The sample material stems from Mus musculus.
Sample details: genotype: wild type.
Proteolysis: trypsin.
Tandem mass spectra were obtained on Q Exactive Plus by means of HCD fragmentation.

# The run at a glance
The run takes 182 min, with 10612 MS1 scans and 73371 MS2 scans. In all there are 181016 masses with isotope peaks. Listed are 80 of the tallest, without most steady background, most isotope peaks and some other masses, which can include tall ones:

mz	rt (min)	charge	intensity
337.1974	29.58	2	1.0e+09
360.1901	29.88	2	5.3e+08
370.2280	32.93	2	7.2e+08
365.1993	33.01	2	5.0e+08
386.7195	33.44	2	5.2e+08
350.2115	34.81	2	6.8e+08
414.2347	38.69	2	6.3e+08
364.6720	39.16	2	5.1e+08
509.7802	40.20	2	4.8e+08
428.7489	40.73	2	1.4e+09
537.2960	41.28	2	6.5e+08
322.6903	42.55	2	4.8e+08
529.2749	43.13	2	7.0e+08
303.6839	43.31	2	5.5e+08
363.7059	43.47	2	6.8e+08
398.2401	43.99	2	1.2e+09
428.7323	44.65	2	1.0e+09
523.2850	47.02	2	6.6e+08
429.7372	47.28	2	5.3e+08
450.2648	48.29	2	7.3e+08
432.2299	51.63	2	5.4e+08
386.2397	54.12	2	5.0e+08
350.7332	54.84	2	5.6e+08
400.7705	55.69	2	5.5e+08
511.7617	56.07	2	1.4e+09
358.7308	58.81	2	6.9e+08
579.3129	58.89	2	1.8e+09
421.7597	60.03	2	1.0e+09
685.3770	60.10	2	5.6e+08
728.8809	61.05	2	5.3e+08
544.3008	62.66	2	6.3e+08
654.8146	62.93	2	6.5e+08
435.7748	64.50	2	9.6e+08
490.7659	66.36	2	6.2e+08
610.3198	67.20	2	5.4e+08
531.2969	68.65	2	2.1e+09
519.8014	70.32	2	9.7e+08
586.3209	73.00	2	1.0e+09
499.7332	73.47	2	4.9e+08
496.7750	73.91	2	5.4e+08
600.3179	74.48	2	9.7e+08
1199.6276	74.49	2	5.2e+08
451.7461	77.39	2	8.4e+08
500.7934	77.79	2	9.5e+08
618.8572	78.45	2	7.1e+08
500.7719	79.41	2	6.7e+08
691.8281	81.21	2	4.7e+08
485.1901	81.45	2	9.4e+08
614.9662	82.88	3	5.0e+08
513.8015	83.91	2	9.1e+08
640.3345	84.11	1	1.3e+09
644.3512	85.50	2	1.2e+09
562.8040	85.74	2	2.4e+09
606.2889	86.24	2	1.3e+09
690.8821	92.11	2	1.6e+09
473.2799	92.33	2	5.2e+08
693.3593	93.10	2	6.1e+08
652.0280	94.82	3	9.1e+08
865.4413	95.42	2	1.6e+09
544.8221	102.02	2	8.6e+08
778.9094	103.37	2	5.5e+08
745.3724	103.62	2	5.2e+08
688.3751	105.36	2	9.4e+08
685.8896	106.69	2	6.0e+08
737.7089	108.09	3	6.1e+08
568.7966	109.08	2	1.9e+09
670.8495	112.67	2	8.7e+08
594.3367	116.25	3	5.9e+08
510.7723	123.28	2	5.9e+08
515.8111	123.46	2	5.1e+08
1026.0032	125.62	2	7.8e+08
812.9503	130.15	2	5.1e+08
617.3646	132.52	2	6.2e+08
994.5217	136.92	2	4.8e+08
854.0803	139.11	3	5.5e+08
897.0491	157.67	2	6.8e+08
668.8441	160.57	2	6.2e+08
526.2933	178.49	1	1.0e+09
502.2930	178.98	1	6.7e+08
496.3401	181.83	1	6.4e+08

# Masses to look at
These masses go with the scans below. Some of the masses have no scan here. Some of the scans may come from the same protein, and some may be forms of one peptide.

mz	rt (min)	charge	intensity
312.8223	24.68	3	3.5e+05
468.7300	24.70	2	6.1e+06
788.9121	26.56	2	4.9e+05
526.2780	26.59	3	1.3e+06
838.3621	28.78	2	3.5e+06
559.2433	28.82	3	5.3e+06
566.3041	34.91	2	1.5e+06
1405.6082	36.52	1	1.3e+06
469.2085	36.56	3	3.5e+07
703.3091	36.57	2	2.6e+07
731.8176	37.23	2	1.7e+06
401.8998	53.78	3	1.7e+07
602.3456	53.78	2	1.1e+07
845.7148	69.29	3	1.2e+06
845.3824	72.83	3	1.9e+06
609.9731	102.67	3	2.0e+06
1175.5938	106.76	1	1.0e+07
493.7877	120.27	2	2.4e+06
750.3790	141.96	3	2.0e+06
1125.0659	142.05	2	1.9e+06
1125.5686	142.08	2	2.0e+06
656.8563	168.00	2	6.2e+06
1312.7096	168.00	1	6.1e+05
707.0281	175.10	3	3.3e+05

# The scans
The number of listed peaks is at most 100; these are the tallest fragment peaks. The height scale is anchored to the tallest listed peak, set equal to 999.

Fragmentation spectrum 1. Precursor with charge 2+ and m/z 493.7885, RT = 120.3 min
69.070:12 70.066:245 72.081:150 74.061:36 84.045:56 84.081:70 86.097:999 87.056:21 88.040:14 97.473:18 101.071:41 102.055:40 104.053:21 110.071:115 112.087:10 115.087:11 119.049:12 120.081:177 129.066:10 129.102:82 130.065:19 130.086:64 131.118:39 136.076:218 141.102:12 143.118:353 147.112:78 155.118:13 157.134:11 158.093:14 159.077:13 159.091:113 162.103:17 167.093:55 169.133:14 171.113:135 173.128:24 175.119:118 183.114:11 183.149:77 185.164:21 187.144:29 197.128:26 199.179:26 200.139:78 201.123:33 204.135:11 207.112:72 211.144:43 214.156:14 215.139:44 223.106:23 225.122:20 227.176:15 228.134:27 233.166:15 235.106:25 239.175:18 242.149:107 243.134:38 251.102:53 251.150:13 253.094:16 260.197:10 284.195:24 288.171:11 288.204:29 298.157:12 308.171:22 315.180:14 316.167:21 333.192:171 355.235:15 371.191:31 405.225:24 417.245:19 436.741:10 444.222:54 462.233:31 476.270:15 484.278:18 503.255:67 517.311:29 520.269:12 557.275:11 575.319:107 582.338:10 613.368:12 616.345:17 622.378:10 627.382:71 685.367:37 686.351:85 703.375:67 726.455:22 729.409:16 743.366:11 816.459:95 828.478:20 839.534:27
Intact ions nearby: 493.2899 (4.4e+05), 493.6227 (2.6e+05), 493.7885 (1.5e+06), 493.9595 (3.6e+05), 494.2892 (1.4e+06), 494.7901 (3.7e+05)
Peak annotations: 147.112 is y1 +K, 333.192 is y2 +W, 462.233 is y3 +Q[Deamidated], 575.319 is y4 +L, 703.375 is y5 +Q, 816.459 is y6 +L, 171.113 is b2 +GL, 284.195 is b3 +L, 129.102 is y1-H2O, 130.086 is y1-NH3, 315.180 is y2-H2O, 316.167 is y2-NH3, 444.222 is y3-H2O, 686.351 is y5-NH3, 143.118 is a2, 199.179 is internal LL-CO, 214.156 is internal LQ-CO, 215.139 is internal LQ[Deamidated]-CO, 227.176 is internal LL, 242.149 is internal LQ, 243.134 is internal LQ[Deamidated], 355.235 is internal LLQ, 371.191 is internal QLQ[Deamidated], 484.278 is internal LQLQ[Deamidated], 84.045 is Q-NH3 immonium, 84.081 is K-NH3 immonium, 86.097 is L/I immonium, 101.071 is Q immonium, 159.091 is W immonium
First choice: GLLQLQ[Deamidated]WK
ID confidence: firm

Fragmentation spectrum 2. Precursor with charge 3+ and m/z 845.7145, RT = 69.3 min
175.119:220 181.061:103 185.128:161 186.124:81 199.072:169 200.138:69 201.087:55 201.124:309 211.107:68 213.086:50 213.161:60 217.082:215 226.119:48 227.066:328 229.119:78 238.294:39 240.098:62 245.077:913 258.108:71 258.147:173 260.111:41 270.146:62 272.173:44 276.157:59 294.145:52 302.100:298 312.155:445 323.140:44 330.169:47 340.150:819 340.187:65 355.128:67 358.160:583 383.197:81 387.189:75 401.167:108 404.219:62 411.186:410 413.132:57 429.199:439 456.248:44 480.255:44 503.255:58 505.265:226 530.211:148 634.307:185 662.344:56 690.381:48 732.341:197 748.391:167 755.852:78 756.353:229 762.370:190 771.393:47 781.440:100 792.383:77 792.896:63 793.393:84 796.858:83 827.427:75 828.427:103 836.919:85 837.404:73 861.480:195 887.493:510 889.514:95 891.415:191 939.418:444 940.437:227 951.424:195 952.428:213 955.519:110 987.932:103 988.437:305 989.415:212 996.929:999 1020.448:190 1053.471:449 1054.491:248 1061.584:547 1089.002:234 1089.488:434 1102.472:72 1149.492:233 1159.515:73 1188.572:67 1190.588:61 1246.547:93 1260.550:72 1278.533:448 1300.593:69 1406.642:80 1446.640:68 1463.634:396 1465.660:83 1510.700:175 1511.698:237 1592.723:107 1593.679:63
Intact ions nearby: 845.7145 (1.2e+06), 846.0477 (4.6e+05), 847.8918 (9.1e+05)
Peak annotations: 276.157 is y2 +EK, 404.219 is y3 +Q, 505.265 is y4 +T, 634.307 is y5 +E, 762.370 is y6 +Q, 891.415 is y7 +E, 1020.448 is y8 +E, 1149.492 is y9 +E, 1278.533 is y10 +E, 1406.642 is y11 +K, 1463.634 is y12 +G, 732.341 is y12++, 1592.723 is y13 +E, 796.858 is y13++, 939.418 is y16++ +GEV, 996.929 is y17++ +N[Deamidated], 1053.471 is y18++ +I, 1089.002 is y19++ +A, 245.077 is b2 +ED, 358.160 is b3 +I, 429.199 is b4 +A, 258.147 is y2-H2O, 387.189 is y3-NH3, 1446.640 is y12-NH3, 987.932 is y17-H2O++, 227.066 is b2-H2O, 340.150 is b3-H2O, 411.186 is b4-H2O, 217.082 is a2, 330.169 is a3, 185.128 is internal IA, 186.124 is internal GK, 201.124 is internal DI-CO, 229.119 is internal DI, 240.098 is internal EQ-H2O, 258.108 is internal EQ, 302.100 is internal N[Deamidated]GE, 401.167 is internal N[Deamidated]GEV, 988.437 is y17-H2O++ M+1
First choice: EDIAIN[Deamidated]GEVEGKEEEEQETQEK isolated at M+1
ID confidence: good

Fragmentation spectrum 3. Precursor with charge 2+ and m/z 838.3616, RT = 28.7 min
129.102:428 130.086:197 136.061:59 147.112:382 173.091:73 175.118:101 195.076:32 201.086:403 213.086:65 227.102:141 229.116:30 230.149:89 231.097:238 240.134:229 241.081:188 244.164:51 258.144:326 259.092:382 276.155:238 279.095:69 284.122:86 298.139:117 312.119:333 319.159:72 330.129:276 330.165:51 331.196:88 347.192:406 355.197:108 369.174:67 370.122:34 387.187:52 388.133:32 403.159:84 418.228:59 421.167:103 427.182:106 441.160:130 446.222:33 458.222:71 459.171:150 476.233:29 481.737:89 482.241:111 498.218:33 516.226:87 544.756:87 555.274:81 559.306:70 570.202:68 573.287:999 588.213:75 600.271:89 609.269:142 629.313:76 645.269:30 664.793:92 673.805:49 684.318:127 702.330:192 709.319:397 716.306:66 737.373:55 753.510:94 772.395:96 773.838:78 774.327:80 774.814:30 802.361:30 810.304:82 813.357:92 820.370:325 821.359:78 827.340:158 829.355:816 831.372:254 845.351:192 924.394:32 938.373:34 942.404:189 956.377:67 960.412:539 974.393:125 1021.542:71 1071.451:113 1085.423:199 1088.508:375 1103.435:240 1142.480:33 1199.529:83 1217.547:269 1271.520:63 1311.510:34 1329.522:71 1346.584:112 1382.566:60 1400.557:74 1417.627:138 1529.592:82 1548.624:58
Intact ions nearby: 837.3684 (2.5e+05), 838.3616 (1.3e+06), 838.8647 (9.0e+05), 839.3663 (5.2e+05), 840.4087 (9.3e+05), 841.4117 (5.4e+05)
Peak annotations: 147.112 is y1 +K, 276.155 is y2 +E, 347.192 is y3 +A, 476.233 is y4 +E, 573.287 is y5 +P, 702.330 is y6 +E, 831.372 is y7 +E, 960.412 is y8 +E, 1088.508 is y9 +K, 544.756 is y9++, 1217.547 is y10 +E, 1346.584 is y11 +E, 673.805 is y11++, 1417.627 is y12 +A, 709.319 is y12++, 773.838 is y13++ +E, 259.092 is b2 +EE, 330.129 is b3 +A, 459.171 is b4 +E, 588.213 is b5 +E, 716.306 is b6 +K, 845.351 is b7 +E, 974.393 is b8 +E, 1103.435 is b9 +E, 1329.522 is b11 +PE, 1400.557 is b12 +A, 129.102 is y1-H2O, 130.086 is y1-NH3, 258.144 is y2-H2O, 330.165 is y3-NH3, 458.222 is y4-H2O, 555.274 is y5-H2O, 684.318 is y6-H2O, 813.357 is y7-H2O, 942.404 is y8-H2O, 1199.529 is y10-H2O, 600.271 is y10-H2O++, 664.793 is y11-H2O++, 241.081 is b2-H2O, 312.119 is b3-H2O, 441.160 is b4-H2O, 570.202 is b5-H2O, 827.340 is b7-H2O, 956.377 is b8-H2O, 1085.423 is b9-H2O, 1311.510 is b11-H2O, 1382.566 is b12-H2O, 231.097 is a2, 829.355 is prec-H2O++, 173.091 is internal EA-CO, 201.086 is internal EA, 227.102 is internal EP, 298.139 is internal PEA, 369.174 is internal EEK-H2O, 370.122 is internal EEE-H2O, 387.187 is internal EEK, 388.133 is internal EEE, 427.182 is internal EPEA, 516.226 is internal EEKE
First choice: EEAEEKEEEPEAEK
ID confidence: firm

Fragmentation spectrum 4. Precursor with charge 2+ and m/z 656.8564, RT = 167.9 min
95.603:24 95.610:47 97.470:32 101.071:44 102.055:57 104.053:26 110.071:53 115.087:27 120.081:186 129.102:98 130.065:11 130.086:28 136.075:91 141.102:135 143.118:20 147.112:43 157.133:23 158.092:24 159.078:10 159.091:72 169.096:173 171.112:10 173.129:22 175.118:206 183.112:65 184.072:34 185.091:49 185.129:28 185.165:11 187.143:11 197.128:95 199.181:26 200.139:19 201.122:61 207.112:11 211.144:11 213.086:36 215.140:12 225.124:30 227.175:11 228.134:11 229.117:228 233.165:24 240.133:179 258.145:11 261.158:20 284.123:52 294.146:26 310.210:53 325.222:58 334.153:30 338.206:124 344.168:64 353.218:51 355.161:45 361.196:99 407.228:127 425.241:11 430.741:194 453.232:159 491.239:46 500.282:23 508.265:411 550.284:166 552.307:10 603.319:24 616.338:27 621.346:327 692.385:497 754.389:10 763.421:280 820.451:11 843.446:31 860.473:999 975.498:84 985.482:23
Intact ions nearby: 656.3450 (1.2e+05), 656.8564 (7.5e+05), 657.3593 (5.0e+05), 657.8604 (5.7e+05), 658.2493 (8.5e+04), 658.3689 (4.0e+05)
Peak annotations: 175.118 is y1 +R, 361.196 is y2 +W, 508.265 is y3 +F, 621.346 is y4 +I, 692.385 is y5 +A, 763.421 is y6 +A, 860.473 is y7 +P, 430.741 is y7++, 975.498 is y8 +D, 225.124 is b2 +[Gln->pyro-Glu]-QL, 338.206 is b3 +L, 453.232 is b4 +D, 550.284 is b5 +P, 158.092 is y1-NH3, 344.168 is y2-NH3, 491.239 is y3-NH3, 843.446 is y7-NH3, 207.112 is b2-H2O, 197.128 is a2, 310.210 is a3, 425.241 is a4, 141.102 is internal PA-CO, 157.133 is internal AI-CO, 169.096 is internal PA, 185.091 is internal DP-CO, 185.129 is internal AI, 199.181 is internal LL-CO, 201.122 is internal LD-CO, 213.086 is internal DP, 227.175 is internal LL, 229.117 is internal LD, 233.165 is internal IF-CO, 240.133 is internal PAA, 261.158 is internal IF, 284.123 is internal DPA, 334.153 is internal FW, 353.218 is internal PAAI, 355.161 is internal DPAA, 500.282 is internal PAAIF, 101.071 is Q immonium, 120.081 is F immonium, 159.091 is W immonium
First choice: [Gln->pyro-Glu]-QLLDPAAIFWR
ID confidence: firm

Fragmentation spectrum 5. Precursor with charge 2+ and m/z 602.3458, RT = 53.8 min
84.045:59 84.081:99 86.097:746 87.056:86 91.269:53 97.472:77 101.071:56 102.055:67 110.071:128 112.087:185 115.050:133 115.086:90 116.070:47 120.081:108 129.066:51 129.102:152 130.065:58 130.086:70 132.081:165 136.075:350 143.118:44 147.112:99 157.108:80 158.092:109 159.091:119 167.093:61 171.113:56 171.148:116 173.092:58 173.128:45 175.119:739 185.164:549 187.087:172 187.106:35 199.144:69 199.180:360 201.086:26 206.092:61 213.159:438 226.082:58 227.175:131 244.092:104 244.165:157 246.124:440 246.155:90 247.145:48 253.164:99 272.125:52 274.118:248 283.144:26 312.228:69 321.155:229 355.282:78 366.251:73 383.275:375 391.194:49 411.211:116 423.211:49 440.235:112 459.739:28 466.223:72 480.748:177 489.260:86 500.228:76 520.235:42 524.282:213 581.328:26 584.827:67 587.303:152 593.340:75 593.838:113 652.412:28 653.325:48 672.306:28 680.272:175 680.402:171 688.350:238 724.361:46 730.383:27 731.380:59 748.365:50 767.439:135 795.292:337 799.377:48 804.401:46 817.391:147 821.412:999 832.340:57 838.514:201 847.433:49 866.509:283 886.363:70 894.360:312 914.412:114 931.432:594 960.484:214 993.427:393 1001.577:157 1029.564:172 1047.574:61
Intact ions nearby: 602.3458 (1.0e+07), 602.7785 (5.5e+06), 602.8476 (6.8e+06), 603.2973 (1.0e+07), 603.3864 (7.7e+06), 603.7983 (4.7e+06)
Peak annotations: 175.119 is y1 +R, 524.282 is y4 +SVY, 653.325 is y5 +E, 724.361 is y6 +A, 821.412 is y7 +P, 411.211 is y7++, 489.260 is y8++ +R, 227.175 is b2 +LI, 383.275 is b3 +R, 680.402 is b6 +PAE, 767.439 is b7 +S, 866.509 is b8 +V, 1029.564 is b9 +Y, 157.108 is y1-H2O, 158.092 is y1-NH3, 321.155 is y2-NH3, 960.484 is y8-NH3, 480.748 is y8-NH3++, 366.251 is b3-NH3, 199.180 is a2, 355.282 is a3, 652.412 is a6, 838.514 is a8, 1001.577 is a9, 593.340 is prec-H2O++, 173.092 is internal AE-CO, 187.106 is internal SV, 201.086 is internal AE, 84.045 is E-H2O immonium, 86.097 is L/I immonium, 102.055 is E immonium, 112.087 is R-NH3 immonium, 136.075 is Y immonium
First choice: LIRPAESVYR
ID confidence: firm
Probably co-isolated: LVVVDC[Carbamidomethyl]ESER (2+, m/z 603.30): 213.159 is b2, 312.228 is b3, 391.194 is y3, 520.235 is y4, 795.292 is y6, 894.360 is y7, 993.427 is y8

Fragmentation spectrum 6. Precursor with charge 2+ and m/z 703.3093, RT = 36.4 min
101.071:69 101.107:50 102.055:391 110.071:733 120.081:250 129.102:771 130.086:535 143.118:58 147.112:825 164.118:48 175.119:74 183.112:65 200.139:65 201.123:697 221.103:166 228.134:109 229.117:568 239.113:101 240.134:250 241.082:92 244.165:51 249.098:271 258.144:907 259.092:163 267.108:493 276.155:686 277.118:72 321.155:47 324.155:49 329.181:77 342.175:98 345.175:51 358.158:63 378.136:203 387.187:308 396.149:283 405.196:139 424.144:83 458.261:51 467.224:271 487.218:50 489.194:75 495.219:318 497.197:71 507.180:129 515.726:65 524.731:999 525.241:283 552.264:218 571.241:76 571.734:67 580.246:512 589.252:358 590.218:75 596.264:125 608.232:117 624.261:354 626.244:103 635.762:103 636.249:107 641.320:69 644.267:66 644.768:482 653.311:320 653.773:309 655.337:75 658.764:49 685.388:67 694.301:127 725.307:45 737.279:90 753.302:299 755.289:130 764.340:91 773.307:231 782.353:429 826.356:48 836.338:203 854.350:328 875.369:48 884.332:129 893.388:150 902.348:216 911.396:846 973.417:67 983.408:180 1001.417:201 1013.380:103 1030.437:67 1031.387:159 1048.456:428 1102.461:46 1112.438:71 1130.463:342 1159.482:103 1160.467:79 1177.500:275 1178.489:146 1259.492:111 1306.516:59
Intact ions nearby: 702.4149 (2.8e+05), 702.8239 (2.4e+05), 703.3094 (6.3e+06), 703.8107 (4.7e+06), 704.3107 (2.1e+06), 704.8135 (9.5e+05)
Peak annotations: 147.112 is y1 +K, 276.155 is y2 +E, 405.196 is y3 +E, 552.264 is y4 +F, 653.311 is y5 +T, 782.353 is y6 +E, 911.396 is y7 +E, 1048.456 is y8 +H, 524.731 is y8++, 1177.500 is y9 +E, 589.252 is y9++, 653.773 is y10++ +E, 229.117 is b2 +VE, 358.158 is b3 +E, 495.219 is b4 +H, 624.261 is b5 +E, 753.302 is b6 +E, 854.350 is b7 +T, 1001.417 is b8 +F, 1130.463 is b9 +E, 1259.492 is b10 +E, 129.102 is y1-H2O, 130.086 is y1-NH3, 258.144 is y2-H2O, 387.187 is y3-H2O, 764.340 is y6-H2O, 893.388 is y7-H2O, 1030.437 is y8-H2O, 515.726 is y8-H2O++, 1159.482 is y9-H2O, 1160.467 is y9-NH3, 580.246 is y9-H2O++, 644.768 is y10-H2O++, 836.338 is b7-H2O, 983.408 is b8-H2O, 201.123 is a2, 467.224 is a4, 596.264 is a5, 725.307 is a6, 826.356 is a7, 973.417 is a8, 1102.461 is a9, 694.301 is prec-H2O++, 239.113 is internal EH-CO, 241.082 is internal EE-H2O, 249.098 is internal EH-H2O, 259.092 is internal EE, 267.108 is internal EH, 277.118 is internal FE, 396.149 is internal EEH, 497.197 is internal HEET, 101.107 is K immonium, 102.055 is E immonium, 110.071 is H immonium, 120.081 is F immonium
First choice: VEEHEETFEEK
ID confidence: firm

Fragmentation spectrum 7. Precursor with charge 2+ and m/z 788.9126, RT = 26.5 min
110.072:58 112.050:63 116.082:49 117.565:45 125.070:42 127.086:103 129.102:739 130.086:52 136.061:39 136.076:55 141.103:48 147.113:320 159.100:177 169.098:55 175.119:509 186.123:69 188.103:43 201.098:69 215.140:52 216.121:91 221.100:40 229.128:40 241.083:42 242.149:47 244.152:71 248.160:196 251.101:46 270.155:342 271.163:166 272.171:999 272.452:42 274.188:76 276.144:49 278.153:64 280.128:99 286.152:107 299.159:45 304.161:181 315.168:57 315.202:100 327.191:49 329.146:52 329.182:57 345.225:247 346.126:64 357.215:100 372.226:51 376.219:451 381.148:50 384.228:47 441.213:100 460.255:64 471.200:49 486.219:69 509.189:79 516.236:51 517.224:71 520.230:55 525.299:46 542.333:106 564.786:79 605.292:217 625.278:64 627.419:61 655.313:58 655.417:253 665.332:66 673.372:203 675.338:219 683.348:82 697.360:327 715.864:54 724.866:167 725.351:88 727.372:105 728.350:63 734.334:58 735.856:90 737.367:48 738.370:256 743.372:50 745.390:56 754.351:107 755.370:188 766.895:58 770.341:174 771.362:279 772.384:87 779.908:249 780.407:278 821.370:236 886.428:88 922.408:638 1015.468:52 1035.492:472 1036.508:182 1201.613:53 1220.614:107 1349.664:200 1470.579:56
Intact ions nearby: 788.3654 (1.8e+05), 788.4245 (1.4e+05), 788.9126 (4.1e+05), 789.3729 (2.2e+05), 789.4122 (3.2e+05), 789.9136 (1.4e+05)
Peak annotations: 147.113 is y1 +K, 248.160 is y2 +T, 376.219 is y4 +GA, 605.292 is y7 +GGD, 734.334 is y8 +E, 821.370 is y9 +S, 922.408 is y10 +T, 1035.492 is y11 +I, 1220.614 is y12 +K[Carbamidomethyl], 1349.664 is y13 +E, 675.338 is y13++, 724.866 is y14++ +V, 357.215 is b3 +KVE, 542.333 is b4 +K[Carbamidomethyl], 655.417 is b5 +I, 1201.613 is b11, 665.332 is b13++ +GA, 715.864 is b14++ +T, 129.102 is y1-H2O, 130.086 is y1-NH3, 525.299 is b4-NH3, 627.419 is a5, 779.908 is prec-H2O++, 780.407 is prec-NH3++
First choice: KVEK[Carbamidomethyl]ITSEGGDGATK
ID confidence: good

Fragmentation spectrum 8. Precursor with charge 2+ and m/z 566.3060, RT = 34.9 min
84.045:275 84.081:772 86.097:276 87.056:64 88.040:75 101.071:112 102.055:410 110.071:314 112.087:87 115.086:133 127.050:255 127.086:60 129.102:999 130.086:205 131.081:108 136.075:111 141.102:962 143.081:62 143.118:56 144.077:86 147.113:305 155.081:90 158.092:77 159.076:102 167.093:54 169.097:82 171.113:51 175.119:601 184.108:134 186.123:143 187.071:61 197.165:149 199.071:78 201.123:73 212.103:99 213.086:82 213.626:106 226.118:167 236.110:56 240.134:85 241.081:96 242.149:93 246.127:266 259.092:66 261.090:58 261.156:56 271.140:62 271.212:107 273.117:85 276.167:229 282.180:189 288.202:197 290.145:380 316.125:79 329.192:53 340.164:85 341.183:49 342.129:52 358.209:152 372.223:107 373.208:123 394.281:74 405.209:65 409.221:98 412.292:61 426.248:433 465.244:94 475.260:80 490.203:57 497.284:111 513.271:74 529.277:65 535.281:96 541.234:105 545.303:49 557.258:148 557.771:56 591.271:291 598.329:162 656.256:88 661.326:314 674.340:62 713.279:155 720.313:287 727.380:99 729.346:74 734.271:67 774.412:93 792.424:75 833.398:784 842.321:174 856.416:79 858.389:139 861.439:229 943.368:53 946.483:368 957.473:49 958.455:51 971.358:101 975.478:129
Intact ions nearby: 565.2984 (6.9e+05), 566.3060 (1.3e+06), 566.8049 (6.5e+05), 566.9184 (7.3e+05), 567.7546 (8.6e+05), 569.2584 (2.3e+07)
Peak annotations: 175.119 is y1 +R, 276.167 is y2 +T, 405.209 is y3 +E, 591.271 is y5 +GE, 720.313 is y6 +E, 833.398 is y7 +L, 946.483 is y8 +L, 412.292 is b3 +K[Carbamidomethyl]LL, 158.092 is y1-NH3, 282.180 is b2-NH3, 394.281 is b3-H2O, 271.212 is a2, 84.045 is E-H2O immonium, 86.097 is L/I immonium, 102.055 is E immonium, 112.087 is R-NH3 immonium
First choice: K[Carbamidomethyl]LLEGEETR
ID confidence: tentative
Other possibilities: [Carbamidomethyl]-KLLEGEETR (speculative)
Localization is not certain.

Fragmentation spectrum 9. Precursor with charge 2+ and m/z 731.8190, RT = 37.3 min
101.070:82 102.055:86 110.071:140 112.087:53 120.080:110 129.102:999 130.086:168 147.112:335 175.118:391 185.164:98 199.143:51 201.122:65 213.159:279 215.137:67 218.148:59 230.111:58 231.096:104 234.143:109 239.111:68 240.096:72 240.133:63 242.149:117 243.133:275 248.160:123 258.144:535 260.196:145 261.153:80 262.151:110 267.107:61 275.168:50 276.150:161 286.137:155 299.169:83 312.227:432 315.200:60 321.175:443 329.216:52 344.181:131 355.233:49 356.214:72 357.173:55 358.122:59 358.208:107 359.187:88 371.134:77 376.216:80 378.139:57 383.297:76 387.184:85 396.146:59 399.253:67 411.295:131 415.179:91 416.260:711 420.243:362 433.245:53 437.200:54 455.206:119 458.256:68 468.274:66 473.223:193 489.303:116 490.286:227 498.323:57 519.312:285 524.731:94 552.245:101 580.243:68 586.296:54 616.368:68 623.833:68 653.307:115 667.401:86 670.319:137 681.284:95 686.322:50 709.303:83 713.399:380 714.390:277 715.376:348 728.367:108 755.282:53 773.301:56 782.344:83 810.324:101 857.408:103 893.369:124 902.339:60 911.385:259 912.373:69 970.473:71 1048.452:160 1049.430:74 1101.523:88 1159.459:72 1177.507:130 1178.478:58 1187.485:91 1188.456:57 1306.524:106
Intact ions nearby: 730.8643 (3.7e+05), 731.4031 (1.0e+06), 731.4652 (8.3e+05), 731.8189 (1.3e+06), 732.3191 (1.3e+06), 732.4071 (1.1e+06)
Compared with scan 6, the neutral mass is about 57.02 Da heavier. Shared peaks include scan 6's y1, y2, y5, y6, y8, y8++ and y9. Shifted by that mass: scan 6's b2 to 286.137, b3 to 415.179, b4 to 552.245, b5 to 681.284, b6 to 810.324.
Peak annotations: 147.112 is y1 +K, 276.150 is y2 +E, 653.307 is y5 +TFE, 782.344 is y6 +E, 1048.452 is y8 +HE, 524.731 is y8++, 1177.507 is y9 +E, 1306.524 is y10 +E, 286.137 is b2 +[Carbamidomethyl]-VE, 415.179 is b3 +E, 552.245 is b4 +H, 681.284 is b5 +E, 810.324 is b6 +E, 911.385 is b7 +T, 1187.485 is b9 +FE, 130.086 is y1-NH3, 580.243 is y9-H2O++, 893.369 is b7-H2O, 129.102 is a1, 258.144 is a2, 387.184 is a3, 102.055 is E immonium, 110.071 is H immonium, 120.080 is F immonium
First choice: [Carbamidomethyl]-VEEHEETFEEK
ID confidence: fair

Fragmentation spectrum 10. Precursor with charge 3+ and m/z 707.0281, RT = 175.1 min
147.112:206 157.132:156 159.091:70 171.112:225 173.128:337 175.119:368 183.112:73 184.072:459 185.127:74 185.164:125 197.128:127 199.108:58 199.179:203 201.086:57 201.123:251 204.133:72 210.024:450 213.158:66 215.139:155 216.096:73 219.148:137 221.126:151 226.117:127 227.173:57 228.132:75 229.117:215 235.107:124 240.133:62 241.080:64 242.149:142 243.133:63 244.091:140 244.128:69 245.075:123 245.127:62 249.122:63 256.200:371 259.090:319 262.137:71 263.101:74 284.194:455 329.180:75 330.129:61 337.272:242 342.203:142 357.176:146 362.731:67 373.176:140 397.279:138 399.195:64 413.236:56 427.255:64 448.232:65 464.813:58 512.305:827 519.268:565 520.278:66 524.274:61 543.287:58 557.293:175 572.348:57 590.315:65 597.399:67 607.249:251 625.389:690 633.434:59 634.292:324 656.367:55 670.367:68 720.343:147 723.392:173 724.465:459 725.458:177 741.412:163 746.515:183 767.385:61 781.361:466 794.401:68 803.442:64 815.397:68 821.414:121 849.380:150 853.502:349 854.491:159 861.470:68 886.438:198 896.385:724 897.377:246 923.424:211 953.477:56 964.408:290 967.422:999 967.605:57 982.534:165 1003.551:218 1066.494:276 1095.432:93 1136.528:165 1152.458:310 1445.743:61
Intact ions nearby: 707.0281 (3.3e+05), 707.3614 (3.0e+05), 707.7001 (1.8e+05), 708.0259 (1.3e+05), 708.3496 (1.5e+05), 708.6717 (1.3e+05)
Peak annotations: 175.119 is y1 +R, 448.232 is y3 +C[Carbamidomethyl]I, 519.268 is y4 +A, 634.292 is y5 +D, 781.361 is y6 +F, 896.385 is y7 +D, 967.422 is y8 +A, 1066.494 is y9 +V, 171.112 is b1 +[Carbamidomethyl]-I, 284.194 is b2 +L, 397.279 is b3 +L, 512.305 is b4 +D, 625.389 is b5 +L, 724.465 is b6 +V, 853.502 is b7 +E, 982.534 is b8 +E, 256.200 is a2, 185.164 is internal LV-CO, 199.179 is internal LL-CO, 201.086 is internal EA, 201.123 is internal LD-CO, 213.158 is internal LV, 227.173 is internal LL, 229.117 is internal LD, 235.107 is internal DF-CO, 241.080 is internal EE-H2O, 242.149 is internal AVA, 259.090 is internal EE, 263.101 is internal DF, 330.129 is internal EEA, 342.203 is internal LLD, 357.176 is internal AVAD
First choice: [Carbamidomethyl]-ILLDLVEEAVADFDAC[Carbamidomethyl]IR
ID confidence: good

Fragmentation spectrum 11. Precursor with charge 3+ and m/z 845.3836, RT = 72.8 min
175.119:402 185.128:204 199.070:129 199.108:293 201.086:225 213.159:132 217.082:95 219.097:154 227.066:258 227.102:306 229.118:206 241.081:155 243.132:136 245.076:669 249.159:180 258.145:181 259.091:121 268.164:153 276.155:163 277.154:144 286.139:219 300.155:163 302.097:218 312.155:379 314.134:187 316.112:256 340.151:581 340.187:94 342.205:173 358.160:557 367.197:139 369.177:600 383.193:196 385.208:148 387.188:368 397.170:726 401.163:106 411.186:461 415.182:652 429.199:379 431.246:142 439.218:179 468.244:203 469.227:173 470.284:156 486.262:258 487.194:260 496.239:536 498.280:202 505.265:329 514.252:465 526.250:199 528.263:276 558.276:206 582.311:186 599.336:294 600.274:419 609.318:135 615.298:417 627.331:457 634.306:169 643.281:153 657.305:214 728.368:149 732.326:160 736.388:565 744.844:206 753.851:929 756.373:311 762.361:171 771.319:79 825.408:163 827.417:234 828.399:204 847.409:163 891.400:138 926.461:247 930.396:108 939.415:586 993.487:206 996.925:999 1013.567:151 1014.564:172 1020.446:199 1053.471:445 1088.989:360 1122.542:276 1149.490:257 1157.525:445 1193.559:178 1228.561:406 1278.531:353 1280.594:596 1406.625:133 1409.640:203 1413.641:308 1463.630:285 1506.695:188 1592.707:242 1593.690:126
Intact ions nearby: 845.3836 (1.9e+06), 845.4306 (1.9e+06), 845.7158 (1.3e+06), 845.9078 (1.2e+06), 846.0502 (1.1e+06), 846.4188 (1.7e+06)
Peak annotations: 276.155 is y2 +EK, 505.265 is y4 +TQ, 634.306 is y5 +E, 762.361 is y6 +Q, 891.400 is y7 +E, 1020.446 is y8 +E, 1149.490 is y9 +E, 1278.531 is y10 +E, 1406.625 is y11 +K, 732.326 is y12++ +G, 939.415 is y16++, 996.925 is y17++ +N[Deamidated], 1053.471 is y18++ +I, 1088.989 is y19++ +A, 245.076 is b2 +ED, 358.160 is b3 +I, 429.199 is b4 +A, 657.305 is b6 +IN[Deamidated], 258.145 is y2-H2O, 387.188 is y3-NH3, 227.066 is b2-H2O, 340.151 is b3-H2O, 411.186 is b4-H2O, 217.082 is a2, 286.139 is internal IN[Deamidated]G, 300.155 is internal DIA, 302.097 is internal N[Deamidated]GE, 401.163 is internal N[Deamidated]GEV, 415.182 is internal IN[Deamidated]GE
First choice: EDIAIN[Deamidated]GEVEGKEEEEQETQEK
ID confidence: firm

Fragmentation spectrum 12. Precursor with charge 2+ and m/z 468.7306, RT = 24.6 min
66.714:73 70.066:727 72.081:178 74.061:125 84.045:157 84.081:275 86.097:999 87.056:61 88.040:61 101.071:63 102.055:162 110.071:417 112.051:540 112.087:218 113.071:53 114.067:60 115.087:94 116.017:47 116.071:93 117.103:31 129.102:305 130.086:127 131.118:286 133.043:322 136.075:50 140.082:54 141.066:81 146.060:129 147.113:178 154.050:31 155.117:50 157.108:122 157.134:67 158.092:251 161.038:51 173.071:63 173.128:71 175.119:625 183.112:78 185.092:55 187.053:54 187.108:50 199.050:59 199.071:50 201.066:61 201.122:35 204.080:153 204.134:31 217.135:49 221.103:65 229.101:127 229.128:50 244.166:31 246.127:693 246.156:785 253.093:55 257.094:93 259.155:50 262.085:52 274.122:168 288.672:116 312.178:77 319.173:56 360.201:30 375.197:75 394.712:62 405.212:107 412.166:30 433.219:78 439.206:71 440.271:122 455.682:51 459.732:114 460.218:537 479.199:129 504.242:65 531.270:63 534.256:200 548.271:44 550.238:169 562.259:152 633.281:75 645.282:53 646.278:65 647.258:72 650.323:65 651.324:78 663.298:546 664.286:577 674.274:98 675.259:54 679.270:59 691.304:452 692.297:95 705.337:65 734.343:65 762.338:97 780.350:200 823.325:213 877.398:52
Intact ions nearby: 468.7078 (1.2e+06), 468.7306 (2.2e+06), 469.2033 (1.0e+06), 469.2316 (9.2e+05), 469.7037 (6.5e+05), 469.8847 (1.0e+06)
Peak annotations: 175.119 is y1 +R, 246.156 is y2 +A, 375.197 is y3 +E, 504.242 is y4 +E, 633.281 is y5 +E, 780.350 is y6 +F, 433.219 is b3 +RFE, 562.259 is b4 +E, 691.304 is b5 +E, 762.338 is b6 +A, 157.108 is y1-H2O, 158.092 is y1-NH3, 229.128 is y2-NH3, 674.274 is b5-NH3, 734.343 is a6, 460.218 is prec-NH3++, 84.045 is E-H2O immonium, 102.055 is E immonium, 112.087 is R-NH3 immonium
First choice: RFEEEAR
ID confidence: firm

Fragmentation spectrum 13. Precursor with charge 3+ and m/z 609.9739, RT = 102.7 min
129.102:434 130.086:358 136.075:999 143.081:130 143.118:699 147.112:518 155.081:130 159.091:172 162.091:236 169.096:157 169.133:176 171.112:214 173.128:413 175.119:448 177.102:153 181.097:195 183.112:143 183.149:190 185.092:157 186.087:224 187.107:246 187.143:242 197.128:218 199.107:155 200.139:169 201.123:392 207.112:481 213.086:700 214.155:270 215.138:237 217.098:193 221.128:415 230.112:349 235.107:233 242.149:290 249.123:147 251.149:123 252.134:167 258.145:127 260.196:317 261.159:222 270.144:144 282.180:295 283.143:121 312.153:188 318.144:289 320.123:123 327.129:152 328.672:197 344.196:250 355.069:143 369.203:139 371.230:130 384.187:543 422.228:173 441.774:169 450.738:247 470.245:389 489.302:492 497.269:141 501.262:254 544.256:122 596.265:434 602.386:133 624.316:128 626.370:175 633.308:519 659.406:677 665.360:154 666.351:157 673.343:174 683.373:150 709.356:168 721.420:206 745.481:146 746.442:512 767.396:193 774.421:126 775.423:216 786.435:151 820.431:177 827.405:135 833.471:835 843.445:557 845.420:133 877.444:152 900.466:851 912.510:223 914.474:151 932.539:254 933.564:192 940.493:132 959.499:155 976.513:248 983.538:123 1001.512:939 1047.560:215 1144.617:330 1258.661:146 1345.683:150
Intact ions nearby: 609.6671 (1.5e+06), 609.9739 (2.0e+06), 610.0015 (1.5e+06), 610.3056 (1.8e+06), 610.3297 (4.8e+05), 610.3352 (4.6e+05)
Peak annotations: 175.119 is y1 +R, 369.203 is y2 +H[Carbamidomethyl], 470.245 is y3 +T, 633.308 is y4 +Y, 843.445 is y6 +PL, 422.228 is y6++, 900.466 is y7 +G, 450.738 is y7++, 1001.512 is y8 +T, 501.262 is y8++, 1258.661 is y11 +GSI, 1345.683 is y12 +S, 673.343 is y12++, 235.107 is b2 +FS, 217.098 is b2-H2O, 318.144 is b3-H2O, 207.112 is a2, 258.145 is internal GSI, 136.075 is Y immonium
First choice: FSTFSGSITGPLYTH[Carbamidomethyl]R
ID confidence: good

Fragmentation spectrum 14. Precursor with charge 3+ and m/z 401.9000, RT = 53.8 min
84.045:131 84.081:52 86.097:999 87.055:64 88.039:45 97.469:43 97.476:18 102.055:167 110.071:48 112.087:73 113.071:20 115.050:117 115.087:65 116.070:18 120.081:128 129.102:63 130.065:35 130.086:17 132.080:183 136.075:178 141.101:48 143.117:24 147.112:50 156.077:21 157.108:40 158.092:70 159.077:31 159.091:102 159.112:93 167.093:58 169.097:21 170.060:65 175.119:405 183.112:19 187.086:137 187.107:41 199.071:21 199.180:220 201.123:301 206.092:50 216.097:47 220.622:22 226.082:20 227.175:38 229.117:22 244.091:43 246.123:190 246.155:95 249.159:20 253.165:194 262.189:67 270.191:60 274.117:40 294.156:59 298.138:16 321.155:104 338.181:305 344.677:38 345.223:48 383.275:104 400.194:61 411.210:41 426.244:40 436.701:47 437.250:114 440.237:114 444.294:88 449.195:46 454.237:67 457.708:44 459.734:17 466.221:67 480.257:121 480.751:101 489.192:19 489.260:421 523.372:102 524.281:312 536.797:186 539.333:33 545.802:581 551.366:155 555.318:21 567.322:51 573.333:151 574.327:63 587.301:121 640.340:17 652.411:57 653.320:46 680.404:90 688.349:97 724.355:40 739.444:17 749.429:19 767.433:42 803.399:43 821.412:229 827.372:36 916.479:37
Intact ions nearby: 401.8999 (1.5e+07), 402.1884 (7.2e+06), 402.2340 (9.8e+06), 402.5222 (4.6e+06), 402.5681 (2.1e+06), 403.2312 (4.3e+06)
The same neutral mass as scan 5, at another charge and at about the same time. Shared peaks include that scan's b7, y1, y4, y5, y6, y7, y7++ and y8++.
Peak annotations: 175.119 is y1 +R, 338.181 is y2 +Y, 437.250 is y3 +V, 524.281 is y4 +S, 653.320 is y5 +E, 724.355 is y6 +A, 821.412 is y7 +P, 411.210 is y7++, 489.260 is y8++ +R, 545.802 is y9++ +I, 227.175 is b2 +LI, 383.275 is b3 +R, 551.366 is b5 +PA, 680.404 is b6 +E, 767.433 is b7 +S, 157.108 is y1-H2O, 158.092 is y1-NH3, 321.155 is y2-NH3, 803.399 is y7-H2O, 480.257 is y8-H2O++, 480.751 is y8-NH3++, 536.797 is y9-H2O++, 749.429 is b7-H2O, 199.180 is a2, 523.372 is a5, 652.411 is a6, 739.444 is a7, 141.101 is internal PA-CO, 159.112 is internal SV-CO, 169.097 is internal PA, 187.107 is internal SV, 270.191 is internal IR, 298.138 is internal PAE, 454.237 is internal RPAE, 84.045 is E-H2O immonium, 86.097 is L/I immonium, 102.055 is E immonium, 112.087 is R-NH3 immonium, 136.075 is Y immonium
First choice: LIRPAESVYR
ID confidence: firm

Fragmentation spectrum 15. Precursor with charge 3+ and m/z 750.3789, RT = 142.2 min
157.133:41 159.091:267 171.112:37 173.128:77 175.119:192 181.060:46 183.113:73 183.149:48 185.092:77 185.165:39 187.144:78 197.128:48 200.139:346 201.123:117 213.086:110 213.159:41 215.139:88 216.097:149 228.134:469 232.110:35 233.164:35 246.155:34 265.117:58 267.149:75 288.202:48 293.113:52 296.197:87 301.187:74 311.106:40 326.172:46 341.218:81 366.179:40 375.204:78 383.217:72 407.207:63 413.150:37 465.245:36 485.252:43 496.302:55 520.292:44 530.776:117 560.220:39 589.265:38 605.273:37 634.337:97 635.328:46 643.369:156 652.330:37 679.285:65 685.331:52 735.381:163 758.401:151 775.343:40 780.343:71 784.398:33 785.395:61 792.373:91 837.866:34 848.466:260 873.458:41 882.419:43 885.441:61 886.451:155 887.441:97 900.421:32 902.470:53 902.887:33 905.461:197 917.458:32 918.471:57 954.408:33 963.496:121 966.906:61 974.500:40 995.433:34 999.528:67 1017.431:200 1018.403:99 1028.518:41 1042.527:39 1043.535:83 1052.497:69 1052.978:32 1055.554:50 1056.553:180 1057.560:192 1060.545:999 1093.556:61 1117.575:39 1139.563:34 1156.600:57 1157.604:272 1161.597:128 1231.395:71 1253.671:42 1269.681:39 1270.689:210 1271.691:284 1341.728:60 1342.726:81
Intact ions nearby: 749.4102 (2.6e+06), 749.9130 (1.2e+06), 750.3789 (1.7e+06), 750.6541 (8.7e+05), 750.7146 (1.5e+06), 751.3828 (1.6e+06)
Peak annotations: 175.119 is y1 +R, 407.207 is y3 +MT, 520.292 is y4 +L, 634.337 is y5 +N, 735.381 is y6 +T, 848.466 is y7 +L, 963.496 is y8 +D, 1060.545 is y9 +P, 530.776 is y9++, 1161.597 is y10 +T, 201.123 is b2 +VT, 1042.527 is y9-H2O, 183.113 is b2-H2O, 296.197 is b3-H2O, 885.441 is b9-NH3, 173.128 is a2, 326.172 is internal PDL, 159.091 is W immonium
First choice: VTITGTSQNWTPDLTNLMTR
ID confidence: firm

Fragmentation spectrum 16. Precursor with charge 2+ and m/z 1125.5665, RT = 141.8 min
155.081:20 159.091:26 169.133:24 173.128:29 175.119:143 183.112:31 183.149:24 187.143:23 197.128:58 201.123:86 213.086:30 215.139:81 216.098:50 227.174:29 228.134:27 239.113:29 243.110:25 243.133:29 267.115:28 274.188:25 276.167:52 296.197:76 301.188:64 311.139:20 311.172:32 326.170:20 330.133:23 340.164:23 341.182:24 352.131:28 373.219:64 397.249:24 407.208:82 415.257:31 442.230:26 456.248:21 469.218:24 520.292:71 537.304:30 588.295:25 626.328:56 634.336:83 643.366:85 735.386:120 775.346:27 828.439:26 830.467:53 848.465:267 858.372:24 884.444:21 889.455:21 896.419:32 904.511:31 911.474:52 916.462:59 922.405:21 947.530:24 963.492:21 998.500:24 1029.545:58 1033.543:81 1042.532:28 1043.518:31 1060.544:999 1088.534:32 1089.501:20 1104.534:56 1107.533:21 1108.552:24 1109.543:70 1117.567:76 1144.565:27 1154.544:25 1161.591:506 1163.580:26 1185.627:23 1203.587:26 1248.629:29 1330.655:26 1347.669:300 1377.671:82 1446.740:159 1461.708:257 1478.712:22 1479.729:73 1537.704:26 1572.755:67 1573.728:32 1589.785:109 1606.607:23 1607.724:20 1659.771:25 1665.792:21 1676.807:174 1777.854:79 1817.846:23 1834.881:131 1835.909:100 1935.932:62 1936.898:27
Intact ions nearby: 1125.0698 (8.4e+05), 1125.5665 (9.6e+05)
Peak annotations: 175.119 is y1 +R, 276.167 is y2 +T, 407.208 is y3 +M, 520.292 is y4 +L, 634.336 is y5 +N, 735.386 is y6 +T, 848.465 is y7 +L, 963.492 is y8 +D, 1060.544 is y9 +P, 1161.591 is y10 +T, 1347.669 is y11 +W, 1461.708 is y12 +N, 1589.785 is y13 +Q, 1676.807 is y14 +S, 1777.854 is y15 +T, 1834.881 is y16 +G, 1935.932 is y17 +T, 201.123 is b2 +VT, 415.257 is b4 +IT, 1088.534 is b10, 1042.532 is y9-H2O, 1043.518 is y9-NH3, 1144.565 is y10-NH3, 1330.655 is y11-NH3, 1572.755 is y13-NH3, 1659.771 is y14-NH3, 1817.846 is y16-NH3, 183.112 is b2-H2O, 296.197 is b3-H2O, 397.249 is b4-H2O, 884.444 is b9-H2O, 173.128 is a2, 187.143 is internal TI-CO, 197.128 is internal TI-H2O, 213.086 is internal PD, 215.139 is internal TI, 216.098 is internal SQ, 228.134 is internal NL, 243.110 is internal QN, 326.170 is internal PDL, 159.091 is W immonium
First choice: VTITGTSQNWTPDLTNLMTR isolated at M+1
ID confidence: firm

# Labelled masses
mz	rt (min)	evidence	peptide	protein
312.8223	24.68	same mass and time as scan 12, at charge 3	RFEEEAR	Nefm
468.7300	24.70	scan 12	RFEEEAR	Nefm
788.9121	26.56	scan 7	KVEK[Carbamidomethyl]ITSEGGDGATK	Nefm
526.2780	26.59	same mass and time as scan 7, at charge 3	KVEK[Carbamidomethyl]ITSEGGDGATK	Nefm
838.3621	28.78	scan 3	EEAEEKEEEPEAEK	Nefm
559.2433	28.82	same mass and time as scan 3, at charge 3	EEAEEKEEEPEAEK	Nefm
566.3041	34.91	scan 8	K[Carbamidomethyl]LLEGEETR (site uncertain)	Nefm (or a close relative)
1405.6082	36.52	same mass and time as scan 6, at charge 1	VEEHEETFEEK	Nefm
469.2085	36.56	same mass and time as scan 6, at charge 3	VEEHEETFEEK	Nefm
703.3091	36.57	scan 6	VEEHEETFEEK	Nefm
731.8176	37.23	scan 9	[Carbamidomethyl]-VEEHEETFEEK (uncertain)	Nefm, if the peptide is right
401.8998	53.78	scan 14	LIRPAESVYR	Omp
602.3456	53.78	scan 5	LIRPAESVYR	Omp
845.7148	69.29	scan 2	EDIAIN[Deamidated]GEVEGKEEEEQETQEK isolated at M+1	Nefm
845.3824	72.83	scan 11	EDIAIN[Deamidated]GEVEGKEEEEQETQEK	Nefm
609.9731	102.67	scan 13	FSTFSGSITGPLYTH[Carbamidomethyl]R	Nefm
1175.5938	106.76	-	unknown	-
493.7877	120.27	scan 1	GLLQLQ[Deamidated]WK	Tomm70
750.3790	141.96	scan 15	VTITGTSQNWTPDLTNLMTR	Omp
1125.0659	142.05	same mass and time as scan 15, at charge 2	VTITGTSQNWTPDLTNLMTR	Omp
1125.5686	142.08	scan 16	VTITGTSQNWTPDLTNLMTR isolated at M+1	Omp
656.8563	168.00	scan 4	[Gln->pyro-Glu]-QLLDPAAIFWR	Omp
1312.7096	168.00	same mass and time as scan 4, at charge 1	[Gln->pyro-Glu]-QLLDPAAIFWR	Omp
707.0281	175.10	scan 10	[Carbamidomethyl]-ILLDLVEEAVADFDAC[Carbamidomethyl]IR	Tomm70

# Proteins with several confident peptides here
- Scans 1 and 10: 2 peptides of Mitochondrial import receptor subunit TOM70 (Tomm70, Q9CZW5). These scans cover residues 415-432 and 520-527 of its 611 residues.
- Scans 2, 3, 6, 7, 8, 11, 12 and 13: 7 peptides of Neurofilament medium polypeptide (Nefm, P08553). These scans cover residues 186-192, 401-425, 488-501, 730-751, 789-803 and 815-825 of its 848 residues. 1 of the peptides could also come from a close relative. Scan 9 may belong here too.
- Scans 4, 5, 14, 15 and 16: 3 peptides of Olfactory marker protein (Omp, Q64288). These scans cover residues 45-54 and 78-108 of its 163 residues.